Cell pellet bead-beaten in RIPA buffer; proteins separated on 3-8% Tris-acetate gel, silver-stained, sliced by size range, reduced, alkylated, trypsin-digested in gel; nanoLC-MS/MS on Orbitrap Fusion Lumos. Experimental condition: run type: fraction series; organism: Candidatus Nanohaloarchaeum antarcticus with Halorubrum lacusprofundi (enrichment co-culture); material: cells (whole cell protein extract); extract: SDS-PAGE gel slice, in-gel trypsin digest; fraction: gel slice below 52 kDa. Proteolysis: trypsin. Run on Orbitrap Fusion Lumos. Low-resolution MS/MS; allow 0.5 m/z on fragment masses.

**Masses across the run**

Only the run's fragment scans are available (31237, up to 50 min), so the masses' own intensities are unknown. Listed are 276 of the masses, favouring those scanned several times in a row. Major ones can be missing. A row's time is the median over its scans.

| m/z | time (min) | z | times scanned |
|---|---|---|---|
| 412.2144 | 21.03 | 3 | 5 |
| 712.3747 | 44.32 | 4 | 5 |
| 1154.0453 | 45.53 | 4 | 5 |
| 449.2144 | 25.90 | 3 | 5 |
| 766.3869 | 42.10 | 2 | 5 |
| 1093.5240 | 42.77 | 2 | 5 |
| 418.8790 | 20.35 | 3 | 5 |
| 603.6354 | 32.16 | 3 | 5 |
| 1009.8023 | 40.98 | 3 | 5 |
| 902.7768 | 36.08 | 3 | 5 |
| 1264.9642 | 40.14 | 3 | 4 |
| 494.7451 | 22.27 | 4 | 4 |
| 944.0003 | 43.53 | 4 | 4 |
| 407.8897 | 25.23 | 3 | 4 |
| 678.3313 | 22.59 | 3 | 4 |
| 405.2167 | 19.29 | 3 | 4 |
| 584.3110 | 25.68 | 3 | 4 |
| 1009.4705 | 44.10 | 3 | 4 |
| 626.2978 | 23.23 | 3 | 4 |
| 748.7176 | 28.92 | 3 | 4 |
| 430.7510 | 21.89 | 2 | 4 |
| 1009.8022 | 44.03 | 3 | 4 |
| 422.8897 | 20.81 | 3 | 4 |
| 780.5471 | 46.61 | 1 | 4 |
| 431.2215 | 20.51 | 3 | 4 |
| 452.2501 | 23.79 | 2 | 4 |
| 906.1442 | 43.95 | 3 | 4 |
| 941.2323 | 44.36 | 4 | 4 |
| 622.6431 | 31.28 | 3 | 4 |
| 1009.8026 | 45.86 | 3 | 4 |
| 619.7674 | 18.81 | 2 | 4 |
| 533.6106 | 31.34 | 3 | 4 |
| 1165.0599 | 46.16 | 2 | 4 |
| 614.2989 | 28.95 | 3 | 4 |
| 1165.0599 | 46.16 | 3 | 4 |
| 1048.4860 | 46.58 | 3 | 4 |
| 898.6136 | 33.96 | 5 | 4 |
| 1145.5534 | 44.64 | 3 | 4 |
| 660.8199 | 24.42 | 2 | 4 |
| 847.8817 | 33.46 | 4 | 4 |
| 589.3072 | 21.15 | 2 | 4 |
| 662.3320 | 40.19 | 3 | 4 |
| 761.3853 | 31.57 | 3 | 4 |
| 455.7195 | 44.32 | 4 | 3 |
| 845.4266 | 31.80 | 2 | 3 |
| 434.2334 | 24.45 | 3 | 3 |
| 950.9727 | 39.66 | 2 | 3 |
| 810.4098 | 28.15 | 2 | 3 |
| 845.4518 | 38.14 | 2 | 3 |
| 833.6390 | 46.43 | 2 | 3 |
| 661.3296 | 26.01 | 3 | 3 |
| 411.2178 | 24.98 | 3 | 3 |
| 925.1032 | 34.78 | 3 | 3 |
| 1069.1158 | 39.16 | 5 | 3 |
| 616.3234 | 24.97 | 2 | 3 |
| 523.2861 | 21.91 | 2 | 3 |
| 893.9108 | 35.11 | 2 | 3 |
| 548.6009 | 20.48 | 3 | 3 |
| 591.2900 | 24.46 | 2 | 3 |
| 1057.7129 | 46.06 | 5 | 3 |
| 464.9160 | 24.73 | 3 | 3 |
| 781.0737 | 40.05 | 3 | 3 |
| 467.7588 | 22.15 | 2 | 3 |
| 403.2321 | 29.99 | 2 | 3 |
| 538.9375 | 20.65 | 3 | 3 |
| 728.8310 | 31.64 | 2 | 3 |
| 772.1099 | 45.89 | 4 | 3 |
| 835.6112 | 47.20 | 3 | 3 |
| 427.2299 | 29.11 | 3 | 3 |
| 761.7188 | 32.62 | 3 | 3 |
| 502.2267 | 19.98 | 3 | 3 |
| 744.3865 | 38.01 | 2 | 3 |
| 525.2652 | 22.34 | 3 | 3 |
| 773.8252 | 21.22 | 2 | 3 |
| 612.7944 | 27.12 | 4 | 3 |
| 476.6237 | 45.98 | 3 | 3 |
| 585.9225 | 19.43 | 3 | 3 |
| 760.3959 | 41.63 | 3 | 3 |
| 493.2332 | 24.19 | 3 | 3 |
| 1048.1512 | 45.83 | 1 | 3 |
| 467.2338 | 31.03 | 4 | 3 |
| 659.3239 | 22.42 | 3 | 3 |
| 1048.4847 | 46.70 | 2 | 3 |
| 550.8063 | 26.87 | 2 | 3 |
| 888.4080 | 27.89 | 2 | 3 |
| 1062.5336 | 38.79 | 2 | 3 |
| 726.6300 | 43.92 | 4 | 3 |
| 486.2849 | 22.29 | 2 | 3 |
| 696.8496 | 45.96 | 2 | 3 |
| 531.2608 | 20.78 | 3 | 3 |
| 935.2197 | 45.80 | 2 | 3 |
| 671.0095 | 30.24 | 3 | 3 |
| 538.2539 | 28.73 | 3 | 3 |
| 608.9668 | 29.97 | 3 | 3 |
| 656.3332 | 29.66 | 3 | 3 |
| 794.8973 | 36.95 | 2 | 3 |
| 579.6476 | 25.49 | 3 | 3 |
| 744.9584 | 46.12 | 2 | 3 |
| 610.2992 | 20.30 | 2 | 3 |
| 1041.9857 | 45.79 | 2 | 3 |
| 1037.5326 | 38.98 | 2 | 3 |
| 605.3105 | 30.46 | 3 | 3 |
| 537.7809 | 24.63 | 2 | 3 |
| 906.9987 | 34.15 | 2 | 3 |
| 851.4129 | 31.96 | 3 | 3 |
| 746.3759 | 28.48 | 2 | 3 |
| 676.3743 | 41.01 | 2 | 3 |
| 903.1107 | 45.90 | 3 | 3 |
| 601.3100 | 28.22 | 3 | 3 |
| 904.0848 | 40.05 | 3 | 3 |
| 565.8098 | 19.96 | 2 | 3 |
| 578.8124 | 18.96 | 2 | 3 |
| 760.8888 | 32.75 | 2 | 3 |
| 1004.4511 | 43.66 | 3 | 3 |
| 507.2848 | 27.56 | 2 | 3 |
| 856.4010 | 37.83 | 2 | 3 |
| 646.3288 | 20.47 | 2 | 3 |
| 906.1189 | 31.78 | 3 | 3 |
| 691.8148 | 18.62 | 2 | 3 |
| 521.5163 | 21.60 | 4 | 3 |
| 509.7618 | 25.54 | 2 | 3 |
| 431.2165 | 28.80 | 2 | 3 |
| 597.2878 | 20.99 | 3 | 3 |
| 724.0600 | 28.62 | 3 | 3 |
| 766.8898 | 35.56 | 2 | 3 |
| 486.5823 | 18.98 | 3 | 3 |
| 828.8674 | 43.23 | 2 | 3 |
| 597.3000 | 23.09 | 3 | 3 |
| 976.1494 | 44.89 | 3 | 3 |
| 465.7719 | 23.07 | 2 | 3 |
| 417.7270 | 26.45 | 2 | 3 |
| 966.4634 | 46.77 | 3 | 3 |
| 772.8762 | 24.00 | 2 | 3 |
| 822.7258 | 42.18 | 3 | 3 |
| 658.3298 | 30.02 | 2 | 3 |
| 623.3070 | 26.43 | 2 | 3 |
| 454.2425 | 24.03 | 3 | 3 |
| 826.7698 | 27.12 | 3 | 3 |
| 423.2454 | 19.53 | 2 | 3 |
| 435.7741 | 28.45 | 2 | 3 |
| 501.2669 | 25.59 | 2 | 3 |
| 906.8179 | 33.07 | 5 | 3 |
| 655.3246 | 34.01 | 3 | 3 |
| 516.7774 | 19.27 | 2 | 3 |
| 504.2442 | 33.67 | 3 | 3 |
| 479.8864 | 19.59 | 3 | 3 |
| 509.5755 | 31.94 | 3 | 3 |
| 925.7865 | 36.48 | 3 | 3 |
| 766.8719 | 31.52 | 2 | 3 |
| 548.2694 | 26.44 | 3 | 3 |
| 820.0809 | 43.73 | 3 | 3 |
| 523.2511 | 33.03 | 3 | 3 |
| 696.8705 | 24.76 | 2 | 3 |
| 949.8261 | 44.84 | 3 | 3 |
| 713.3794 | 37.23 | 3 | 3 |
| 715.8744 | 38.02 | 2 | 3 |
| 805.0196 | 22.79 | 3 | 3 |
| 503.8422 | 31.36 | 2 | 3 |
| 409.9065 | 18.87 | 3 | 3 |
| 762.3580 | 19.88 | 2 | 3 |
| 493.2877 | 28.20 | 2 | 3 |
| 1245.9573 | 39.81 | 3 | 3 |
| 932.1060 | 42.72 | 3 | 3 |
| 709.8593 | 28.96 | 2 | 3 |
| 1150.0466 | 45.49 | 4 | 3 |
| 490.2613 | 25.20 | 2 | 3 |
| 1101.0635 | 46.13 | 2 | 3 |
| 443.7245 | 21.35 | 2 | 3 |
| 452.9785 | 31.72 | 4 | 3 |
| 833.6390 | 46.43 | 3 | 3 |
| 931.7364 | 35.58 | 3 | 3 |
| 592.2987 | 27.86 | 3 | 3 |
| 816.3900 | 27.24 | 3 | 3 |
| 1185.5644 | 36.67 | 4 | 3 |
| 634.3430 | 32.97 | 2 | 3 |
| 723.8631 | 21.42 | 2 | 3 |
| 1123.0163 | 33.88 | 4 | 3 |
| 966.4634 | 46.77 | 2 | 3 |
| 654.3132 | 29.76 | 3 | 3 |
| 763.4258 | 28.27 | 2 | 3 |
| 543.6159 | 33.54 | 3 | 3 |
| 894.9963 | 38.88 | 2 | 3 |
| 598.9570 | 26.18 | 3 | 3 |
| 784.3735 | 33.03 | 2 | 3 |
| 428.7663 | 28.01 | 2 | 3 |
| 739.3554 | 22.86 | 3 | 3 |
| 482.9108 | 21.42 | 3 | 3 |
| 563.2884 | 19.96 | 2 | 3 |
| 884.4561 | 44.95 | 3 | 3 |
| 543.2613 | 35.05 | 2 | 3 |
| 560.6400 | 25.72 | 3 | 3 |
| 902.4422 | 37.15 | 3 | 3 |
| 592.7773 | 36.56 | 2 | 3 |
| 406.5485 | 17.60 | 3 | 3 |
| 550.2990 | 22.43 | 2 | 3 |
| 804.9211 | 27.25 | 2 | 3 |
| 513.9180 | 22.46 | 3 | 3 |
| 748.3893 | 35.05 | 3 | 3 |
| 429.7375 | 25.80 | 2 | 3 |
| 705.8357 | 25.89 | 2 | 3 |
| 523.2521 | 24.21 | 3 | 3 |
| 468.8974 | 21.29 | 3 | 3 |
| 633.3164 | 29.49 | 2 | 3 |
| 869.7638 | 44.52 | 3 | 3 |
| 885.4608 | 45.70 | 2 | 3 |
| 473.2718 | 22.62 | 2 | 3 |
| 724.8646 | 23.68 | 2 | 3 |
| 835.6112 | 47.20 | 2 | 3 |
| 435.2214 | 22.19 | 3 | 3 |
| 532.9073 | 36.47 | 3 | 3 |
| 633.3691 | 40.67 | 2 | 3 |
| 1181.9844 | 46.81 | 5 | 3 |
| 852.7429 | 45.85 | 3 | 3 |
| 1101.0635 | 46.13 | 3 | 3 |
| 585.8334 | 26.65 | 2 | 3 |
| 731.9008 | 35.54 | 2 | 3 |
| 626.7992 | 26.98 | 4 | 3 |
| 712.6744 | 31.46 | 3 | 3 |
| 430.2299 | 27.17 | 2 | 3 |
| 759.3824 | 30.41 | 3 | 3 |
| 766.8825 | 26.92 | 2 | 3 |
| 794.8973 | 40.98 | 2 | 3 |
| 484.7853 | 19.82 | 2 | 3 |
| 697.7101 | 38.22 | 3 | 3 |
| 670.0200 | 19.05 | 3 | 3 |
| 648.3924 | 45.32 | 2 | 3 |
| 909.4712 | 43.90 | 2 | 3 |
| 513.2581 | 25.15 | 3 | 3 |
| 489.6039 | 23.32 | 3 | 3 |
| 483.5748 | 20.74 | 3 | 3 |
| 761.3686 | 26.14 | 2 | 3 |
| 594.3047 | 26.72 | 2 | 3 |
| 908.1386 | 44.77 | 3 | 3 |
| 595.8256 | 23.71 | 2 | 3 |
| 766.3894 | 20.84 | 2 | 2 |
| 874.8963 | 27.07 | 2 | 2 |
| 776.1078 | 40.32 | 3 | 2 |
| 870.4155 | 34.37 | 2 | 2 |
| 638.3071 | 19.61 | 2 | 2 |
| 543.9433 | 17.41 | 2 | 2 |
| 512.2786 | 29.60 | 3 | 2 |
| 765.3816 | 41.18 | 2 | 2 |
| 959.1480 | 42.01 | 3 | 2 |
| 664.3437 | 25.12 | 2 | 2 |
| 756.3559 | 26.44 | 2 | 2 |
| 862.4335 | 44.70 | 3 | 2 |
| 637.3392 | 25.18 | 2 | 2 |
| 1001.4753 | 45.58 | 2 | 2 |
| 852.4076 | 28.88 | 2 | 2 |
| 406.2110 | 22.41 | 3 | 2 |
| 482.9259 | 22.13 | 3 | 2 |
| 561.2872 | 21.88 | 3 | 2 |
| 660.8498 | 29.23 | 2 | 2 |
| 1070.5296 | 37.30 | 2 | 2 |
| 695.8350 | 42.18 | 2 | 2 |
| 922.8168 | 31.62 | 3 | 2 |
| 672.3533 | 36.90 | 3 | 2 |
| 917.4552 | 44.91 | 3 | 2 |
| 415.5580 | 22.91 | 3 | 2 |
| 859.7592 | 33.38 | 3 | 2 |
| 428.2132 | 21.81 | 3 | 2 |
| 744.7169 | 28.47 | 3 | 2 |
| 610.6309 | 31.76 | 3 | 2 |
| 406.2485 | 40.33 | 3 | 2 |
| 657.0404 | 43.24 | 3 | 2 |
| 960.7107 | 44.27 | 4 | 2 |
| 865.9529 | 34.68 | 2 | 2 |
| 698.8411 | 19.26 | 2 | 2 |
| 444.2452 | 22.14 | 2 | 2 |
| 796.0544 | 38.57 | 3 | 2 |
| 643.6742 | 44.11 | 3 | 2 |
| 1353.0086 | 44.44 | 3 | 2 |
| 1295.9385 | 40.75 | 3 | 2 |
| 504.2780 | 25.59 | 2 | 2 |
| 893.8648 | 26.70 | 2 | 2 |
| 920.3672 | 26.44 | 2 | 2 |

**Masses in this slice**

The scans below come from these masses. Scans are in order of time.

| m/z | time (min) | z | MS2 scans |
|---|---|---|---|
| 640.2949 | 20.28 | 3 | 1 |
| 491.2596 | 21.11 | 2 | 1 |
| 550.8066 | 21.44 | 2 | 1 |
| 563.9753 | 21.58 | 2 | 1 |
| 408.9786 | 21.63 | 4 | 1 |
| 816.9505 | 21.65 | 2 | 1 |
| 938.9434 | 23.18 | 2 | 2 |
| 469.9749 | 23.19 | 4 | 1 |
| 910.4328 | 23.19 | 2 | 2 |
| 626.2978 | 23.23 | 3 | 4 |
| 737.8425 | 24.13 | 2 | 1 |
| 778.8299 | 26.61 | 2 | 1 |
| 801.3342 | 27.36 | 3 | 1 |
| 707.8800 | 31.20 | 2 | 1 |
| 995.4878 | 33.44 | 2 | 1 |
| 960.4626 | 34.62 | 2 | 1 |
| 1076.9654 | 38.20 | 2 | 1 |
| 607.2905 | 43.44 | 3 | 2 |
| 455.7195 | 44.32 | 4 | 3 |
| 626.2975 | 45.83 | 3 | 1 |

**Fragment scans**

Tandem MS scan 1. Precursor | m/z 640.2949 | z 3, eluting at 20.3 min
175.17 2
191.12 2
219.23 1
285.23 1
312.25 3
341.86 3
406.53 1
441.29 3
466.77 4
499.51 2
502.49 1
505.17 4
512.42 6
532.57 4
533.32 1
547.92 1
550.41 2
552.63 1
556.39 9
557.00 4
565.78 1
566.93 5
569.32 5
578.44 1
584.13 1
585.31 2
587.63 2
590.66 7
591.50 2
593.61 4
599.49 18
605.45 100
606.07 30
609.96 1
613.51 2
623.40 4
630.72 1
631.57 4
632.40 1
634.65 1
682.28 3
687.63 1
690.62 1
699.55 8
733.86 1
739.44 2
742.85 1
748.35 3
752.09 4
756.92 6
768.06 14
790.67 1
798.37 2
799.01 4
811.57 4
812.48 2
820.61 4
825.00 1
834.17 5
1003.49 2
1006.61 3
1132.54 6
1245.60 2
Fragment annotation: no assignments
Suggested sequence: no confident match

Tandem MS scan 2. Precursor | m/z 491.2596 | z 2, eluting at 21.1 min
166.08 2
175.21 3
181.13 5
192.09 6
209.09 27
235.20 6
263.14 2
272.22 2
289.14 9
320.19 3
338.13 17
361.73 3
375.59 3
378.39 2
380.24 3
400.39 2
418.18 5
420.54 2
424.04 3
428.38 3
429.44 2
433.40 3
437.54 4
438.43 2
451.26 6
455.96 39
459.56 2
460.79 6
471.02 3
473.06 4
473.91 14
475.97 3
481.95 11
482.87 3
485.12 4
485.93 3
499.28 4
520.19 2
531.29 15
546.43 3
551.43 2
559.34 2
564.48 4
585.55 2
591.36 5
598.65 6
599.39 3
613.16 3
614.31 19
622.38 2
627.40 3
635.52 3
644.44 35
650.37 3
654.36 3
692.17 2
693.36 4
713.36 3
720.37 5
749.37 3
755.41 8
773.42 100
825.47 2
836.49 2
Fragment annotation: y1 +R at 175.21, y2 +N at 289.14, y3 +E at 418.18, y4 +I at 531.29, y5 +I at 644.44, y6 +E at 773.42, y7++ +H at 455.96, b2 +AH at 209.09, b3 +E at 338.13, b4 +I at 451.26, b6 +IE at 693.36, y6-H2O at 755.41, b3-H2O at 320.19, a2 at 181.13
Suggested sequence: AHEIIENR (confidence 75%); or AHELLENR (confidence 20%)
These differ only by I and L, which have the same mass.

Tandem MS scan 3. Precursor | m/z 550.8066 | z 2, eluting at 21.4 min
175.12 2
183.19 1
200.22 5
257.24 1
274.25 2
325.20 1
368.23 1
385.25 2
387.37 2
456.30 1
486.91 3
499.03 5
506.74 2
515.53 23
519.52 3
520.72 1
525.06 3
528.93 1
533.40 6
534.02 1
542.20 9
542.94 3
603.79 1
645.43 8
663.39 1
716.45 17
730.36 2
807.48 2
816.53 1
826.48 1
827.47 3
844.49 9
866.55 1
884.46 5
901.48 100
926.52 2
Fragment annotation: y1 +R at 175.12, y2 +V at 274.25, y3 +I at 387.37, y5 +EE at 645.43, y6 +A at 716.45, y7 +Q at 844.49, y8 +G at 901.48, y9++ +K at 515.53, b2 +AK at 200.22, b5 +GQA at 456.30, b9 at 926.52, y8-NH3 at 884.46, b2-NH3 at 183.19
Suggested sequence: AKGQAEEIVR (confidence 99%)

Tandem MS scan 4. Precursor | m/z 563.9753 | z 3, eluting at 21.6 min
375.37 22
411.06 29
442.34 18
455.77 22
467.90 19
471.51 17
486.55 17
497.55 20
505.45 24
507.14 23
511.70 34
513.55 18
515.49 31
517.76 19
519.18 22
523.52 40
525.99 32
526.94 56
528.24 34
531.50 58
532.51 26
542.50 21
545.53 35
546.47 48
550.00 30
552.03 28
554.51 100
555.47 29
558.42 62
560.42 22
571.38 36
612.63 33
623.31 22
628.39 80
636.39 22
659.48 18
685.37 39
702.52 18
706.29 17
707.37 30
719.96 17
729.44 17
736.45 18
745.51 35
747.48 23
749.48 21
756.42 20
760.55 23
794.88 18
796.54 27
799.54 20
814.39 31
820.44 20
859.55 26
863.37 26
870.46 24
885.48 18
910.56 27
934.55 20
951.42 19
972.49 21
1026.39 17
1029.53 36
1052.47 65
Fragment annotation: y5 at 571.38, y6 +G at 628.39, y7 +K at 756.42, y8 +N at 870.46, y9++ +A at 471.51, y10++ +L at 528.24, y12++ +AV at 612.63, y14+++ +RH(cam) at 525.99, b5 at 636.39, b6 +L at 749.48, b7 +A at 820.44, b7++ at 411.06, b8 +N at 934.55, b8++ at 467.90, b10++ +KG at 560.42, y3 or b6++ at 375.37
Suggested sequence: DRH(cam)AVLANKGPVAER (confidence 45%); or D(cam)RHAVLANKGPVAER (confidence 20%)
Same sequence; the site is what is uncertain.

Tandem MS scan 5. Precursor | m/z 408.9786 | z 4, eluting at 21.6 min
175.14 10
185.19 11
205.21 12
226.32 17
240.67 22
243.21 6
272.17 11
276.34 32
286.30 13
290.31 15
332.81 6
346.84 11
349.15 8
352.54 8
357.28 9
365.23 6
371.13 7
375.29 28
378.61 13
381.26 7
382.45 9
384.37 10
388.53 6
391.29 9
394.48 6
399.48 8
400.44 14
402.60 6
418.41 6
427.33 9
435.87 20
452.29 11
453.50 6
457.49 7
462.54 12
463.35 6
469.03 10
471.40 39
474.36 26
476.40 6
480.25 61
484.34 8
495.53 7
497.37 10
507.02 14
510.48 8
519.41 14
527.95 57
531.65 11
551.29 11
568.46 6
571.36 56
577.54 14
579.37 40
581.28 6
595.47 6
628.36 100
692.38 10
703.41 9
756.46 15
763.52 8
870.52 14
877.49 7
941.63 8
Fragment annotation: y1 +R at 175.14, y3 +AE at 375.29, y4 +V at 474.36, y5 +P at 571.36, y6 +G at 628.36, y7 +K at 756.46, y7++ at 378.61, y8 +N at 870.52, y8++ at 435.87, y9 +A at 941.63, y9++ at 471.40, y10++ +L at 527.95, y11++ +V at 577.54, b2 +DR at 272.17, b3++ +H at 205.21, b4 +A at 480.25, b4++ at 240.67, b5 +V at 579.37, b5++ at 290.31, b6 +L at 692.38, b6++ at 346.84, b7 +A at 763.52, b7++ at 382.45, b8 +N at 877.49, y11-H2O++ at 568.46, b3-H2O at 391.29, a3 at 381.26, a4 at 452.29, a5 at 551.29
Suggested sequence: DRHAVLANKGPVAER (confidence 99%)

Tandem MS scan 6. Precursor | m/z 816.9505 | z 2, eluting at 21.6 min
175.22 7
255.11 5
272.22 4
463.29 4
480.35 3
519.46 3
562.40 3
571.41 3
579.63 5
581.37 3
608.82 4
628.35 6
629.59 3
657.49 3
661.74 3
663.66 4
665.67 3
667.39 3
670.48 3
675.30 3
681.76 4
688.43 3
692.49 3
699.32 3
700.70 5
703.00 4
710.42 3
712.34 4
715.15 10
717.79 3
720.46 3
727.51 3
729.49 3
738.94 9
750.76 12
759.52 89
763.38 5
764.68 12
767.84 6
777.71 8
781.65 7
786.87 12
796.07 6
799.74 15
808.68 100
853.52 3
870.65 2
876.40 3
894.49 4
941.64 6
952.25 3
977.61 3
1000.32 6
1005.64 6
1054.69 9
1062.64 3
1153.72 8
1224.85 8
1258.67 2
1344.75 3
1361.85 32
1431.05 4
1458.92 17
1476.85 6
The same neutral mass as scan 5, in a different charge state and at about the same time. The peaks in common include scan 5's b4, b6, b7, y1, y5, y6, y8 and y9.
Fragment annotation: y1 +R at 175.22, y5 at 571.41, y6 +G at 628.35, y8 +NK at 870.65, y9 +A at 941.64, y10 +L at 1054.69, y11 +V at 1153.72, y12 +A at 1224.85, y13 +H at 1361.85, y14++ +R at 759.52, b2 +DR at 272.22, b4 +HA at 480.35, b6 +VL at 692.49, b7 +A at 763.38, b9 +NK at 1005.64, b10 +G at 1062.64, b12 +PV at 1258.67, b14 +AE at 1458.92, y8-NH3 at 853.52, y13-NH3 at 1344.75, y14-H2O++ at 750.76, b2-NH3 at 255.11, b4-NH3 at 463.29, b5-NH3 at 562.40, a9 at 977.61
Suggested sequence: DRHAVLANKGPVAER (confidence 99%)

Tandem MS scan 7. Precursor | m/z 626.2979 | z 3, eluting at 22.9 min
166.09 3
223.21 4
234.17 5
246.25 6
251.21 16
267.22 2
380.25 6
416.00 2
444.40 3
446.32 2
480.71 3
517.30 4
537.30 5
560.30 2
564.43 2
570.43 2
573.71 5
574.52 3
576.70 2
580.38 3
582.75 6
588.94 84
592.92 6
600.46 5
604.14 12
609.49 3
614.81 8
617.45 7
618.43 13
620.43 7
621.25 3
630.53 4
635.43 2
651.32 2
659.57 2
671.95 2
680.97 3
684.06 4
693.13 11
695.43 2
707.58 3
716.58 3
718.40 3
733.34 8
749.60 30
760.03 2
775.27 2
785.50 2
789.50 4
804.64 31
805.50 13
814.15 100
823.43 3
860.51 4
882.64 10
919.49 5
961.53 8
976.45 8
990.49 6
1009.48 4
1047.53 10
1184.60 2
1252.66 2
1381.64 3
Fragment annotation: y2 +AR at 246.25, y4 +AE at 446.32, y5 +A at 517.30, y6 +T at 618.43, y7 +D at 733.34, y8 +A at 804.64, y9 +D at 919.49, y10 +A at 990.49, y11 +H(cam) at 1184.60, y11++ at 592.92, y13++ +EA at 693.13, y14++ +L at 749.60, y15++ +E at 814.15, y16++ +H at 882.64, y16+++ at 588.94, b2 +LH at 251.21, b3 +E at 380.25, b7++ at 444.40, b11++ at 630.53, b12++ +T at 680.97, b13++ +A at 716.58, y6-H2O at 600.46, b12-H2O++ at 671.95, a2 at 223.21, y8 13C at 805.50
Suggested sequence: LHELEAH(cam)ADADTAAEAR (confidence 50%); or LHELEAHAD(cam)ADTAAEAR (confidence 20%)
Same sequence; the site is what is uncertain.

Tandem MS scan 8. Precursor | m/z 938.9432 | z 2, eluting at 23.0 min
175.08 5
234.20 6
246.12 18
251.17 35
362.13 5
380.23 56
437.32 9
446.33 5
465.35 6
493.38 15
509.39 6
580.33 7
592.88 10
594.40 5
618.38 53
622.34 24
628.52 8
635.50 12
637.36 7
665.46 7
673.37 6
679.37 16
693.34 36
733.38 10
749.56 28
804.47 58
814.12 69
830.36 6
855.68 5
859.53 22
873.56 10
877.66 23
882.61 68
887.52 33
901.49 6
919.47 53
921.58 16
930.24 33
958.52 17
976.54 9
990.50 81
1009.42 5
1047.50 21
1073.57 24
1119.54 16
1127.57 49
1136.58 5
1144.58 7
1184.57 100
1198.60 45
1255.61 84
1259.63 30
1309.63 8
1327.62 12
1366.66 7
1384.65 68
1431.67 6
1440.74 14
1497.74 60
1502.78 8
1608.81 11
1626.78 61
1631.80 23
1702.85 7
Fragment annotation: y1 +R at 175.08, y2 +A at 246.12, y4 +AE at 446.33, y6 +TA at 618.38, y7 +D at 733.38, y8 +A at 804.47, y9 +D at 919.47, y10 +A at 990.50, y11 +H(cam) at 1184.57, y11++ at 592.88, y12 +A at 1255.61, y12++ at 628.52, y13 +E at 1384.65, y14 +L at 1497.74, y14++ at 749.56, y15 +E at 1626.78, y15++ at 814.12, y16++ +H at 882.61, b2 +LH at 251.17, b3 +E at 380.23, b4 +L at 493.38, b5 +E at 622.34, b6 +A at 693.34, b7 +H(cam) at 887.52, b8 +A at 958.52, b9 +D at 1073.57, b10 +A at 1144.58, b11 +D at 1259.63, b13 +TA at 1431.67, b14 +A at 1502.78, b15 +E at 1631.80, b16 +A at 1702.85, y9-H2O at 901.49, y13-H2O at 1366.66, y15-H2O at 1608.81, y16-H2O++ at 873.56, b2-NH3 at 234.20, b3-H2O at 362.13, a4 at 465.35, a5 at 594.40, a6 at 665.46, a7 at 859.53, p-H2O++ at 930.24
Suggested sequence: LHELEAH(cam)ADADTAAEAR (confidence 75%)

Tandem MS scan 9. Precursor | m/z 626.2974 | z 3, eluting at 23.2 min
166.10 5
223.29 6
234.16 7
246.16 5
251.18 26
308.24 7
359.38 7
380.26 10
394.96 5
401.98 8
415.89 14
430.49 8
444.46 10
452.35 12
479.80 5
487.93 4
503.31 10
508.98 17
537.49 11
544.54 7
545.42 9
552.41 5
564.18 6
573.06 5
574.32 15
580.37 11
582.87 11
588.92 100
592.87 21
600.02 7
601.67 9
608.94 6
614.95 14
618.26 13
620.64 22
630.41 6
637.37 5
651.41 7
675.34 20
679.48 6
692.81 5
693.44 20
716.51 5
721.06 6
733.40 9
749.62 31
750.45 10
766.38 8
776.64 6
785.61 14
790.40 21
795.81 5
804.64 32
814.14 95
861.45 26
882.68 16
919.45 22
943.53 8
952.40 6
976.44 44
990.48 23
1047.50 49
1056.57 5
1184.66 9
Fragment annotation: y2 +AR at 246.16, y4 +AE(cam) at 503.31, y5 +A at 574.32, y6 +T at 675.34, y7 +D at 790.40, y8 +A at 861.45, y9 +D at 976.44, y10 +A at 1047.50, y11 +H at 1184.66, y13++ +EA at 692.81, y14++ +L at 749.62, y15++ +E at 814.14, y16++ +H at 882.68, y16+++ at 588.92, b2 +LH at 251.18, b3 +E at 380.26, b6 +LEA at 693.44, b7++ +H at 415.89, b9++ +AD at 508.98, b11++ +AD at 601.67, y9-H2O++ at 479.80, y11++ or b11-H2O++ at 592.87, p-H2O+++ at 620.64
Suggested sequence: LHELEAHADADTAAE(cam)AR (confidence 60%)

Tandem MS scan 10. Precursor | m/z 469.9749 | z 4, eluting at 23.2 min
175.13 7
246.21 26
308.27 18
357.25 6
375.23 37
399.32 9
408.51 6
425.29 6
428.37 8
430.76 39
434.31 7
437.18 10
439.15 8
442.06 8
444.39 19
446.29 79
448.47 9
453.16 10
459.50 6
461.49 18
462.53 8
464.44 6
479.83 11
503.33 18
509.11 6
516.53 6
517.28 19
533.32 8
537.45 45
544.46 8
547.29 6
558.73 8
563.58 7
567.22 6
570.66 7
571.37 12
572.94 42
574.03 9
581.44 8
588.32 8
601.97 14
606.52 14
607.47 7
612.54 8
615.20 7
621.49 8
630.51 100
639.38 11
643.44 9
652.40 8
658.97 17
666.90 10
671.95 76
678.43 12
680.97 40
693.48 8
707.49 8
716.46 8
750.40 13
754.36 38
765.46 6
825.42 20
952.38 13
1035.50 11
Fragment annotation: y1 +R at 175.13, y2 +A at 246.21, y3 +E at 375.23, y4 +A at 446.29, y5 +A at 517.28, b2 +LH(cam) at 308.27, b3 +E at 437.18, b6 +LEA at 750.40, b7++ +H at 444.39, b8++ +A at 479.83, b9++ +D at 537.45, b10++ +A at 572.94, b11++ +D at 630.51, b12++ +T at 680.97, y3-H2O at 357.25, b11-H2O++ at 621.49, b12-H2O++ at 671.95, b13-H2O++ at 707.49
Suggested sequence: LH(cam)ELEAHADADTAAEAR (confidence 40%); or (cam)-LHELEAHADADTAAEAR (confidence 35%)
Same sequence; the site is what is uncertain.

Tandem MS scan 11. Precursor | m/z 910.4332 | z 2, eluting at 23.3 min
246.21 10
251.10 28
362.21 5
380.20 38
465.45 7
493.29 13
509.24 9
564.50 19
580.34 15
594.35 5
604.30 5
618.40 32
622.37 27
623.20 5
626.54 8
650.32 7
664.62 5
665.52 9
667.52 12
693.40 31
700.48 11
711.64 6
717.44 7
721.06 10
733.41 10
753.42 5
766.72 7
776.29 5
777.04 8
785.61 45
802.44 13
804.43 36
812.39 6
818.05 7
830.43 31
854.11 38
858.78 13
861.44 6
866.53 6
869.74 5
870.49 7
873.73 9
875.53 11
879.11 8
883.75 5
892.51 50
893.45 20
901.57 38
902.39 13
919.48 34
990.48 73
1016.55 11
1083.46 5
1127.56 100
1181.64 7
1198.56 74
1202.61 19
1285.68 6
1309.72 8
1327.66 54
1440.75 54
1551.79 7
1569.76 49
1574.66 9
Fragment annotation: y2 +AR at 246.21, y6 at 618.40, y7 +D at 733.41, y8 +A at 804.43, y9 +D at 919.48, y10 +A at 990.48, y11 +H at 1127.56, y11++ at 564.50, y12 +A at 1198.56, y13 +E at 1327.66, y13++ at 664.62, y14 +L at 1440.75, y14++ at 721.06, y15 +E at 1569.76, y15++ at 785.61, y16++ +H at 854.11, b2 +LH at 251.10, b3 +E at 380.20, b4 +L at 493.29, b5 +E at 622.37, b6 +A at 693.40, b7 +H at 830.43, b9 +AD at 1016.55, b9++ at 509.24, b11 +AD at 1202.61, b15 at 1574.66, y12-NH3 at 1181.64, y13-H2O at 1309.72, y15-H2O at 1551.79, b3-H2O at 362.21, b5-H2O at 604.30, b7-H2O at 812.39, b12-H2O at 1285.68, a4 at 465.45, a5 at 594.35, a6 at 665.52, a7 at 802.44, b5 13C at 623.20
Suggested sequence: LHELEAHADADTAAEAR (confidence 99%)

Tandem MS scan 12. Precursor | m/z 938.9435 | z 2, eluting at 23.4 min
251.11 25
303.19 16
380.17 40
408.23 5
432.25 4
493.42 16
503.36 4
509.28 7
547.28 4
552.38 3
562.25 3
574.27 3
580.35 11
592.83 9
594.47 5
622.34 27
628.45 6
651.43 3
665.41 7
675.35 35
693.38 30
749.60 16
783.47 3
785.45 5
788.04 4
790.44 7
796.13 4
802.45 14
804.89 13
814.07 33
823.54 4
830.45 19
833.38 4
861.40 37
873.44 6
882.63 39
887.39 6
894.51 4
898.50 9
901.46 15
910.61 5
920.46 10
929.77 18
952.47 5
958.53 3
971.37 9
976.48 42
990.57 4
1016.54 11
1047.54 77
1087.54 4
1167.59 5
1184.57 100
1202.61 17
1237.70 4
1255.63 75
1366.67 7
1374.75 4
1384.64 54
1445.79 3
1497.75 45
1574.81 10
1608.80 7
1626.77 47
Fragment annotation: no assignments
Suggested sequence: unidentified

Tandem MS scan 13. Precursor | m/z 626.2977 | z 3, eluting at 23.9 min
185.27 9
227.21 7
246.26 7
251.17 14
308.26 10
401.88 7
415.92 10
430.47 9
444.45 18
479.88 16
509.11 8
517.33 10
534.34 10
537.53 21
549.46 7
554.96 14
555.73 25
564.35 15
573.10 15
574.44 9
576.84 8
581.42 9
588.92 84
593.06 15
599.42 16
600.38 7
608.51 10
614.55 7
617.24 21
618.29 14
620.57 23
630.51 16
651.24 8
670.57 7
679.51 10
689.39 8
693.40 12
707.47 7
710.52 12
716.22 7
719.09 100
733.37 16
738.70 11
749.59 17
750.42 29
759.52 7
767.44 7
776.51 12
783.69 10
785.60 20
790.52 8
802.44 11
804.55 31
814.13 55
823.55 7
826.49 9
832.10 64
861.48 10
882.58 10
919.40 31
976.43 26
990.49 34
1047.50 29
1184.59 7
Fragment annotation: y2 +AR at 246.26, y5 +AAE at 517.33, y7 +DT at 733.37, y8 +A at 804.55, y9 +D at 919.40, y10 +A at 990.49, y11++ +H at 564.35, y14++ +LE(cam)A at 749.59, y15++ +E at 814.13, y16++ +H at 882.58, y16+++ at 588.92, b2 +LH at 251.17, b5 +ELE(cam) at 679.51, b6 +A at 750.42, b7++ +H at 444.45, b8++ +A at 479.88, b9++ +D at 537.53, b10++ +A at 573.10, b11++ +D at 630.51, b13-H2O++ at 707.47, p-H2O+++ at 620.57
Suggested sequence: LHELE(cam)AHADADTAAEAR (confidence 35%); or LHELEAH(cam)ADADTAAEAR (confidence 15%); or LHE(cam)LEAHADADTAAEAR (confidence 10%); or LH(cam)ELEAHADADTAAEAR (confidence 5%)
Same sequence; the site is what is uncertain.

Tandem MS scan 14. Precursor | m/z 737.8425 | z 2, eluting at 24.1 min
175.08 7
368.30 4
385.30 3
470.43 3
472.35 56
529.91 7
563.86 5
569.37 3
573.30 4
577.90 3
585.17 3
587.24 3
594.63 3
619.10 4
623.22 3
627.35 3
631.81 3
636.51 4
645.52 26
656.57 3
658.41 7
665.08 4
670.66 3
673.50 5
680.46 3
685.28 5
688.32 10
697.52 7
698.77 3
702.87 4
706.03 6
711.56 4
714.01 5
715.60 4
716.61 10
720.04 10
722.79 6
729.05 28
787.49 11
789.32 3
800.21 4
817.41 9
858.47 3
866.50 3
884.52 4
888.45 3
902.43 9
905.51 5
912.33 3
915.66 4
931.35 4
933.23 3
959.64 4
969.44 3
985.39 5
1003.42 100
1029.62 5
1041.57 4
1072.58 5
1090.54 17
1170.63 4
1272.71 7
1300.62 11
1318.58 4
Fragment annotation: y1 +R at 175.08, y3 +PI at 385.30, y4 +S at 472.35, y5 +D at 587.24, y6 +A at 658.41, y7 +E at 787.49, y8 +D at 902.43, y9++ +R at 529.91, y12++ +GTE at 673.50, b5 at 573.30, b6 +D at 688.32, b7 +E at 817.41, b8 +A at 888.45, b9 +D at 1003.42, b10 +S at 1090.54, b12 +PI at 1300.62, y3-NH3 at 368.30, y5-H2O at 569.37, y8-H2O at 884.52, y9-NH3 at 1041.57, b9-H2O at 985.39, b10-H2O at 1072.58, p-H2O++ at 729.05
Suggested sequence: (ac)-SGTERDEADSPIR (confidence 99%)

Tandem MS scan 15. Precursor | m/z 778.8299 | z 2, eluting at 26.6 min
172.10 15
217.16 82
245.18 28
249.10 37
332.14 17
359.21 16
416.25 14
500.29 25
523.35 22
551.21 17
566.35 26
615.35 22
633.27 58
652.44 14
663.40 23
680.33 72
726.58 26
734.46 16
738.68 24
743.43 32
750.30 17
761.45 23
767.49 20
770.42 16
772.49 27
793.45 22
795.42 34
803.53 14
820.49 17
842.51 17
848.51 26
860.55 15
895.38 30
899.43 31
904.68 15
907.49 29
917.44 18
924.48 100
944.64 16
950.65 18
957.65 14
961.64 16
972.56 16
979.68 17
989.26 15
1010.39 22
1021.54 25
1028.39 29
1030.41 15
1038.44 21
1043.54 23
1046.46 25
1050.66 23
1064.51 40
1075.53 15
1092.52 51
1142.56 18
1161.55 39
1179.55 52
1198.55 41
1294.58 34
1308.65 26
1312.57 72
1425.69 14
Fragment annotation: y2 +DD at 249.10, y6 at 633.27, y8 +HE at 899.43, y9 +E at 1028.39, y11 +GI at 1198.55, y12 +N at 1312.57, y13 +L at 1425.69, b2 +ML at 245.18, b3 +N at 359.21, b4 +G at 416.25, b7 +IEH at 795.42, b8 +E at 924.48, b9 +P at 1021.54, b10 +A at 1092.52, b11 +S at 1179.55, b12 +E at 1308.65, y6-H2O at 615.35, y9-H2O at 1010.39, b8-NH3 at 907.49, b10-NH3 at 1075.53, b11-H2O at 1161.55, a2 at 217.16
Suggested sequence: MLNGIEHEPASEDD (confidence 99%)

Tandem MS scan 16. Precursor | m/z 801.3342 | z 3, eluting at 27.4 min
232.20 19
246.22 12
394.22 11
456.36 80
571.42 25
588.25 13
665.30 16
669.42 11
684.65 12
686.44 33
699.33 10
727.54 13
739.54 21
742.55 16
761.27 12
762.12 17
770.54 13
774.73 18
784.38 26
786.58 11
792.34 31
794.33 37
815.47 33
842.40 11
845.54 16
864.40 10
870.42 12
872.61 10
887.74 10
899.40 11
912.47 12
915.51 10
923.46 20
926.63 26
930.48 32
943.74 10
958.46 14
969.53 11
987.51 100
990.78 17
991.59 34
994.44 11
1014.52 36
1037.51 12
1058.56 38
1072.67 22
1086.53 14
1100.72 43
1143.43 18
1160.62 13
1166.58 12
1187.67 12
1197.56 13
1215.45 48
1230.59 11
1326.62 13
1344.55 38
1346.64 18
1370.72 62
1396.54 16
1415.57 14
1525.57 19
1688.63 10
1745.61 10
Fragment annotation: y2 +VK at 246.22, y4 +PL at 456.36, y5 +D at 571.42, y6 +D at 686.44, y7 +E at 815.47, y8 +D at 930.48, y9 +G at 987.51, y10 +A at 1058.56, y11 +E at 1187.67, y16++ at 926.63, y17++ +E at 990.78, y18++ +Y at 1072.67, b8 at 870.42, b11 +DDD at 1215.45, b12 +E at 1344.55, b13 +A at 1415.57, b15++ +GD at 794.33, y6-NH3 at 669.42, y8-H2O at 912.47, y9-H2O at 969.53, b13-H2O++ at 699.33, a5 at 394.22, a8 at 842.40
Suggested sequence: GGSGYEYRDDDEAGDEDDPLVK (confidence 99%)

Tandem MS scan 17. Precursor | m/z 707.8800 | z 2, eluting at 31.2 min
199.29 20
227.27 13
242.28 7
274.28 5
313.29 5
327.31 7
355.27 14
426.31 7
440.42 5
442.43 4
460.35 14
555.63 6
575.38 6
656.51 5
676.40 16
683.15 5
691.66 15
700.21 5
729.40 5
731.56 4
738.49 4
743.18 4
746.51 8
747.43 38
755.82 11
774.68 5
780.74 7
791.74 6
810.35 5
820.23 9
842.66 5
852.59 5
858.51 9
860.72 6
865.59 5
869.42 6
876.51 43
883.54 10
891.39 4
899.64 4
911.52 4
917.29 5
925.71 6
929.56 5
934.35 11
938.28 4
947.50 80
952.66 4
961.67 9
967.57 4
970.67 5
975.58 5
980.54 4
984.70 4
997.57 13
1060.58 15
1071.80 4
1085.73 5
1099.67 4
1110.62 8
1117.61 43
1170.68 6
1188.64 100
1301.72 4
Fragment annotation: y2 +VR at 274.28, y4 +GE at 460.35, y5 +D at 575.38, y6 +T at 676.40, y7 +A at 747.43, y8 +E at 876.51, y9 +A at 947.50, y10 +L at 1060.58, y11 +G at 1117.61, y12 +A at 1188.64, y13 +I at 1301.72, b2 +II at 227.27, b4 +AG at 355.27, y7-H2O at 729.40, y8-H2O at 858.51, y9-H2O at 929.56, y11-H2O at 1099.67, y12-H2O at 1170.68, a2 at 199.29, a4 at 327.31, a5 at 440.42
Suggested sequence: IIAGLAEATDGEVR (confidence 99%)

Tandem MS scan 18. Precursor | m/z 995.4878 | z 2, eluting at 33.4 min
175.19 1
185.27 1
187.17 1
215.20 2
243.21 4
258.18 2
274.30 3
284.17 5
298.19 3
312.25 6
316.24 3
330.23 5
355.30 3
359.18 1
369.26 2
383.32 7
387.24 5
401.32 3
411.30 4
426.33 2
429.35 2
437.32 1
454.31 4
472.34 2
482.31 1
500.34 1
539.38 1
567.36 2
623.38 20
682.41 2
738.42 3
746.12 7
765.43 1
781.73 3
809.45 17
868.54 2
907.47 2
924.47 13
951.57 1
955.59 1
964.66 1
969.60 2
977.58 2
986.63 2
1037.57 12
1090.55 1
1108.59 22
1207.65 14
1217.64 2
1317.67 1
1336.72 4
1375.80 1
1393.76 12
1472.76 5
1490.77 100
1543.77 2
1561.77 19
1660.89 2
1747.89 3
Fragment annotation: y1 +R at 175.19, y2 +V at 274.30, y5 +GYE at 623.38, y6 +D at 738.42, y7 +A at 809.45, y8 +D at 924.47, y9 +L at 1037.57, y10 +A at 1108.59, y11 +V at 1207.65, y12 +E at 1336.72, y13 +G at 1393.76, y14 +P at 1490.77, y14++ at 746.12, y15 +A at 1561.77, y15++ at 781.73, y17 +SV at 1747.89, b2 +IE at 243.21, b3 +S at 330.23, b5 +VA at 500.34, y10-H2O at 1090.55, y14-H2O at 1472.76, y15-H2O at 1543.77, b3-H2O at 312.25, b4-H2O at 411.30, b5-H2O at 482.31, b8-H2O at 765.43, a2 at 215.20, a4 at 401.32
Suggested sequence: IESVAPGEVALDADGYEVR (confidence 99%)

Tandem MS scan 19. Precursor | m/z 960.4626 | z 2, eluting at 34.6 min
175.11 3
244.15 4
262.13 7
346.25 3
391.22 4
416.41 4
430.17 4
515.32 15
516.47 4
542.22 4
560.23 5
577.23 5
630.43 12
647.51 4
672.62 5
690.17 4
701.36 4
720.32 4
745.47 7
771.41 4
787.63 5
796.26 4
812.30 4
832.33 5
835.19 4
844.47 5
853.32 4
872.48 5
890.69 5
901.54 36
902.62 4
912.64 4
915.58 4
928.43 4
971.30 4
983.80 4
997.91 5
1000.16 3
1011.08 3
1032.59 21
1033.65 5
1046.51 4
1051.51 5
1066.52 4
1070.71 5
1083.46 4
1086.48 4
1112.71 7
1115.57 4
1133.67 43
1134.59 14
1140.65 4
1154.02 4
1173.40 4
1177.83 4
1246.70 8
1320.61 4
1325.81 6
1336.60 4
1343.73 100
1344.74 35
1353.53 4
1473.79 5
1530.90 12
Fragment annotation: y1 +R at 175.11, y4 +AAV at 416.41, y5 +V at 515.32, y6 +D at 630.43, y7 +D at 745.47, y8 +V at 844.47, y9 +G at 901.54, y10 +M at 1032.59, y11 +T at 1133.67, y12 +I at 1246.70, y13 +P at 1343.73, b2 +FN at 262.13, b3 +E at 391.22, b5 +GE at 577.23, y11-H2O at 1115.57, y13-H2O at 1325.81, b2-H2O at 244.15, b4-H2O at 430.17, b5-NH3 at 560.23, y5 13C at 516.47, y9 13C at 902.62, y10 13C at 1033.65, y11 13C at 1134.59, y13 13C at 1344.74
Suggested sequence: FNEGEPITMGVDDVAAVR (confidence 99%)

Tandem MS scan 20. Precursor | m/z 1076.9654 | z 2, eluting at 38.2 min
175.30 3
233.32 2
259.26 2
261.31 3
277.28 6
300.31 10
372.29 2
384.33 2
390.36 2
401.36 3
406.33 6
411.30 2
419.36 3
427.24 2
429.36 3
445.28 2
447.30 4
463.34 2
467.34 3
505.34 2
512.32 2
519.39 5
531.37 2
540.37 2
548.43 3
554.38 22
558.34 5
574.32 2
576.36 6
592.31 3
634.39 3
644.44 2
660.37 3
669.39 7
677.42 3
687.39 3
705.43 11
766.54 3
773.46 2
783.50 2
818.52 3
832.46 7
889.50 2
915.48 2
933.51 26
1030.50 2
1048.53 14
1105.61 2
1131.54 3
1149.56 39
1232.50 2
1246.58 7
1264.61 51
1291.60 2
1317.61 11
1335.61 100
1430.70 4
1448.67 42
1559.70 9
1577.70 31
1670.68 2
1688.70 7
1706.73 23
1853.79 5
Fragment annotation: y1 +R at 175.30, y3 +YE at 467.34, y4 +S at 554.38, y5 +D at 669.39, y6 +Y at 832.46, y7 +T at 933.51, y8 +D at 1048.53, y9 +T at 1149.56, y10 +D at 1264.61, y11 +A at 1335.61, y12 +I at 1448.67, y13 +E at 1577.70, y14 +E at 1706.73, y15 +F at 1853.79, b3 +ADL at 300.31, b4 +F at 447.30, b5 +E at 576.36, b6 +E at 705.43, b7 +I at 818.52, b8 +A at 889.50, b10 +DT at 1105.61, y7-H2O at 915.48, y8-H2O at 1030.50, y9-H2O at 1131.54, y10-H2O at 1246.58, y11-H2O at 1317.61, y12-H2O at 1430.70, y13-H2O at 1559.70, y14-H2O at 1688.70, b4-H2O at 429.36, b5-H2O at 558.34, b6-H2O at 687.39, a4 at 419.36, a5 at 548.43, a6 at 677.42
Suggested sequence: ADLFEEIADTDTYDSYER (confidence 99%)

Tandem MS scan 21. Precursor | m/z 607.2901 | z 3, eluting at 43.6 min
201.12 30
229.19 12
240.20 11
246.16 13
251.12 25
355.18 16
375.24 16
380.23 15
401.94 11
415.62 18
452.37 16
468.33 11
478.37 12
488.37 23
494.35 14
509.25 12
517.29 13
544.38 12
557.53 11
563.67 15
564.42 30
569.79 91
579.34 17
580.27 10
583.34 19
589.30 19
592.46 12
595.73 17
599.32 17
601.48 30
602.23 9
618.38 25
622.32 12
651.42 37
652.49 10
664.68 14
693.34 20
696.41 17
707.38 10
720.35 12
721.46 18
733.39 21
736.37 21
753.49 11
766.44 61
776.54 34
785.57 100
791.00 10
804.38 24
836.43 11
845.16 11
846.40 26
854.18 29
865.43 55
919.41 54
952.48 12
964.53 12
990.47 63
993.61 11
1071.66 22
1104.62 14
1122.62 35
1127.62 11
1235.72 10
The same neutral mass as scan 11, in a different charge state, but 20 min later. Recurring here: that scan's y7, y8, y9, y10, y11, y11++, y15++ and y16++.
Fragment annotation: y2 +AR at 246.16, y3 +E at 375.24, y5 +AA at 517.29, y6 +T at 618.38, y7 +D at 733.39, y8 +A at 804.38, y9 +D at 919.41, y10 +A at 990.47, y11 +H at 1127.62, y11++ at 564.42, y15++ at 785.57, y16++ +H at 854.18, y16+++ at 569.79, b2 +LH at 251.12, b3 +E at 380.23, b5 +LE at 622.32, b6 +A at 693.34, b7++ +H at 415.62, b10++ +ADA at 544.38, y15-H2O++ at 776.54, p-H2O+++ at 601.48
Suggested sequence: LHELEAHADADTAAEAR (confidence 99%)

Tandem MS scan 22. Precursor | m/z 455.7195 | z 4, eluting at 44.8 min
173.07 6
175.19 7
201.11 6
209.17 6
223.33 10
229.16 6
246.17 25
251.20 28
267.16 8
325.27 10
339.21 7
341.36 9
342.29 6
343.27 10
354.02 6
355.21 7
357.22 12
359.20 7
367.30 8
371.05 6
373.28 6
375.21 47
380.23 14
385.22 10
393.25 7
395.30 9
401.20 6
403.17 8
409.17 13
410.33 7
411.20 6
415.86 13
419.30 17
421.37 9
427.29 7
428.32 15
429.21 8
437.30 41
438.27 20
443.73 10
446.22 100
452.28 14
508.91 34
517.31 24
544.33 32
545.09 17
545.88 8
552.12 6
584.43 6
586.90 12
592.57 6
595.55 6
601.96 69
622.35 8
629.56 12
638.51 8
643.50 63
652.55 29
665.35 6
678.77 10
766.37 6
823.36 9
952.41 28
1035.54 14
The same neutral mass as scan 21, in a different charge state. Shared peaks include that scan's b2, b3, b5, b7++, b10++, y2, y3 and y5.
Fragment annotation: y1 +R at 175.19, y2 +A at 246.17, y3 +E at 375.21, y4 +A at 446.22, y5 +A at 517.31, y7++ +DT at 367.30, y8++ +A at 403.17, b2 +LH at 251.20, b3 +E at 380.23, b5 +LE at 622.35, b7++ +AH at 415.86, b9++ +AD at 508.91, b10++ +A at 544.33, b11++ +D at 601.96, b12++ +T at 652.55, b16++ at 823.36, y2-NH3 at 229.16, y3-H2O at 357.22, y4-H2O at 428.32, b12-H2O++ at 643.50, a6 at 665.35
Suggested sequence: LHELEAHADADTAAEAR (confidence 99%)

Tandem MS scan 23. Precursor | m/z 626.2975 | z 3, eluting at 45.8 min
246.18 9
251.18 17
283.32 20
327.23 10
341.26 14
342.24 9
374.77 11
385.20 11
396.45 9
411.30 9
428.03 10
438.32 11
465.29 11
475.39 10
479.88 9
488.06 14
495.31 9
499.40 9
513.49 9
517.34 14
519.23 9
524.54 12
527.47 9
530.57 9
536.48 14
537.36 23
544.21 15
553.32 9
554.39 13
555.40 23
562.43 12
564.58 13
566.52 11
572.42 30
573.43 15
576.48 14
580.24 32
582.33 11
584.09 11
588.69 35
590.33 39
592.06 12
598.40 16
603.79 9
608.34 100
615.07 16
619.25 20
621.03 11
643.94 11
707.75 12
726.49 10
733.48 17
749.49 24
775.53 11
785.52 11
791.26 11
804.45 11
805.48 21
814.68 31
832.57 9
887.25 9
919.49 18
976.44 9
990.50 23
Fragment annotation: y2 +AR at 246.18, y5 +AAE at 517.34, y7 +DT at 733.48, y8 +A at 804.45, y9 +D at 919.49, y10 +A at 990.50, y14++ at 749.49, y16+++ +HE at 588.69, b2 +LH at 251.18, b8++ at 479.88, b9++ +D at 537.36, a4 at 465.29
Suggested sequence: LHELE(cam)AHADADTAAEAR (confidence 30%); or LHELEAH(cam)ADADTAAEAR (confidence 20%); or LH(cam)ELEAHADADTAAEAR (confidence 5%); or LHE(cam)LEAHADADTAAEAR (confidence 5%)
Same sequence; the site is what is uncertain.

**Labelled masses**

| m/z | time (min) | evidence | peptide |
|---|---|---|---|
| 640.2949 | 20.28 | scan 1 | unlabelled |
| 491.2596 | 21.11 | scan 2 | AHEIIENR (I or L uncertain) |
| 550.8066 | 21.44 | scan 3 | AKGQAEEIVR |
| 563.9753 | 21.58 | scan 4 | DRH(cam)AVLANKGPVAER (only a guess) |
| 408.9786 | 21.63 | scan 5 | DRHAVLANKGPVAER |
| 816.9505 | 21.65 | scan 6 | DRHAVLANKGPVAER |
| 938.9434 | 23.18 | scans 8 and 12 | LHELEAH(cam)ADADTAAEAR (uncertain) |
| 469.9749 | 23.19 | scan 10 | LH(cam)ELEAHADADTAAEAR (only a guess) |
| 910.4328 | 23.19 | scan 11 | LHELEAHADADTAAEAR |
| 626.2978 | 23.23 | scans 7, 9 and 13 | LHELEAHADADTAAE(cam)AR (uncertain) |
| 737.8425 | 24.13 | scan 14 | (ac)-SGTERDEADSPIR |
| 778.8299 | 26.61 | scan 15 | MLNGIEHEPASEDD |
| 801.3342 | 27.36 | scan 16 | GGSGYEYRDDDEAGDEDDPLVK |
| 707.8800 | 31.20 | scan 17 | IIAGLAEATDGEVR |
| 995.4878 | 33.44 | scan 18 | IESVAPGEVALDADGYEVR |
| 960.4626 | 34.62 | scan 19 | FNEGEPITMGVDDVAAVR |
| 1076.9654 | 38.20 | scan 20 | ADLFEEIADTDTYDSYER |
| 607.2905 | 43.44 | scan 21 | LHELEAHADADTAAEAR |
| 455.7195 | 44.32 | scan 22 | LHELEAHADADTAAEAR |
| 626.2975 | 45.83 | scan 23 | LHELE(cam)AHADADTAAEAR (only a guess) |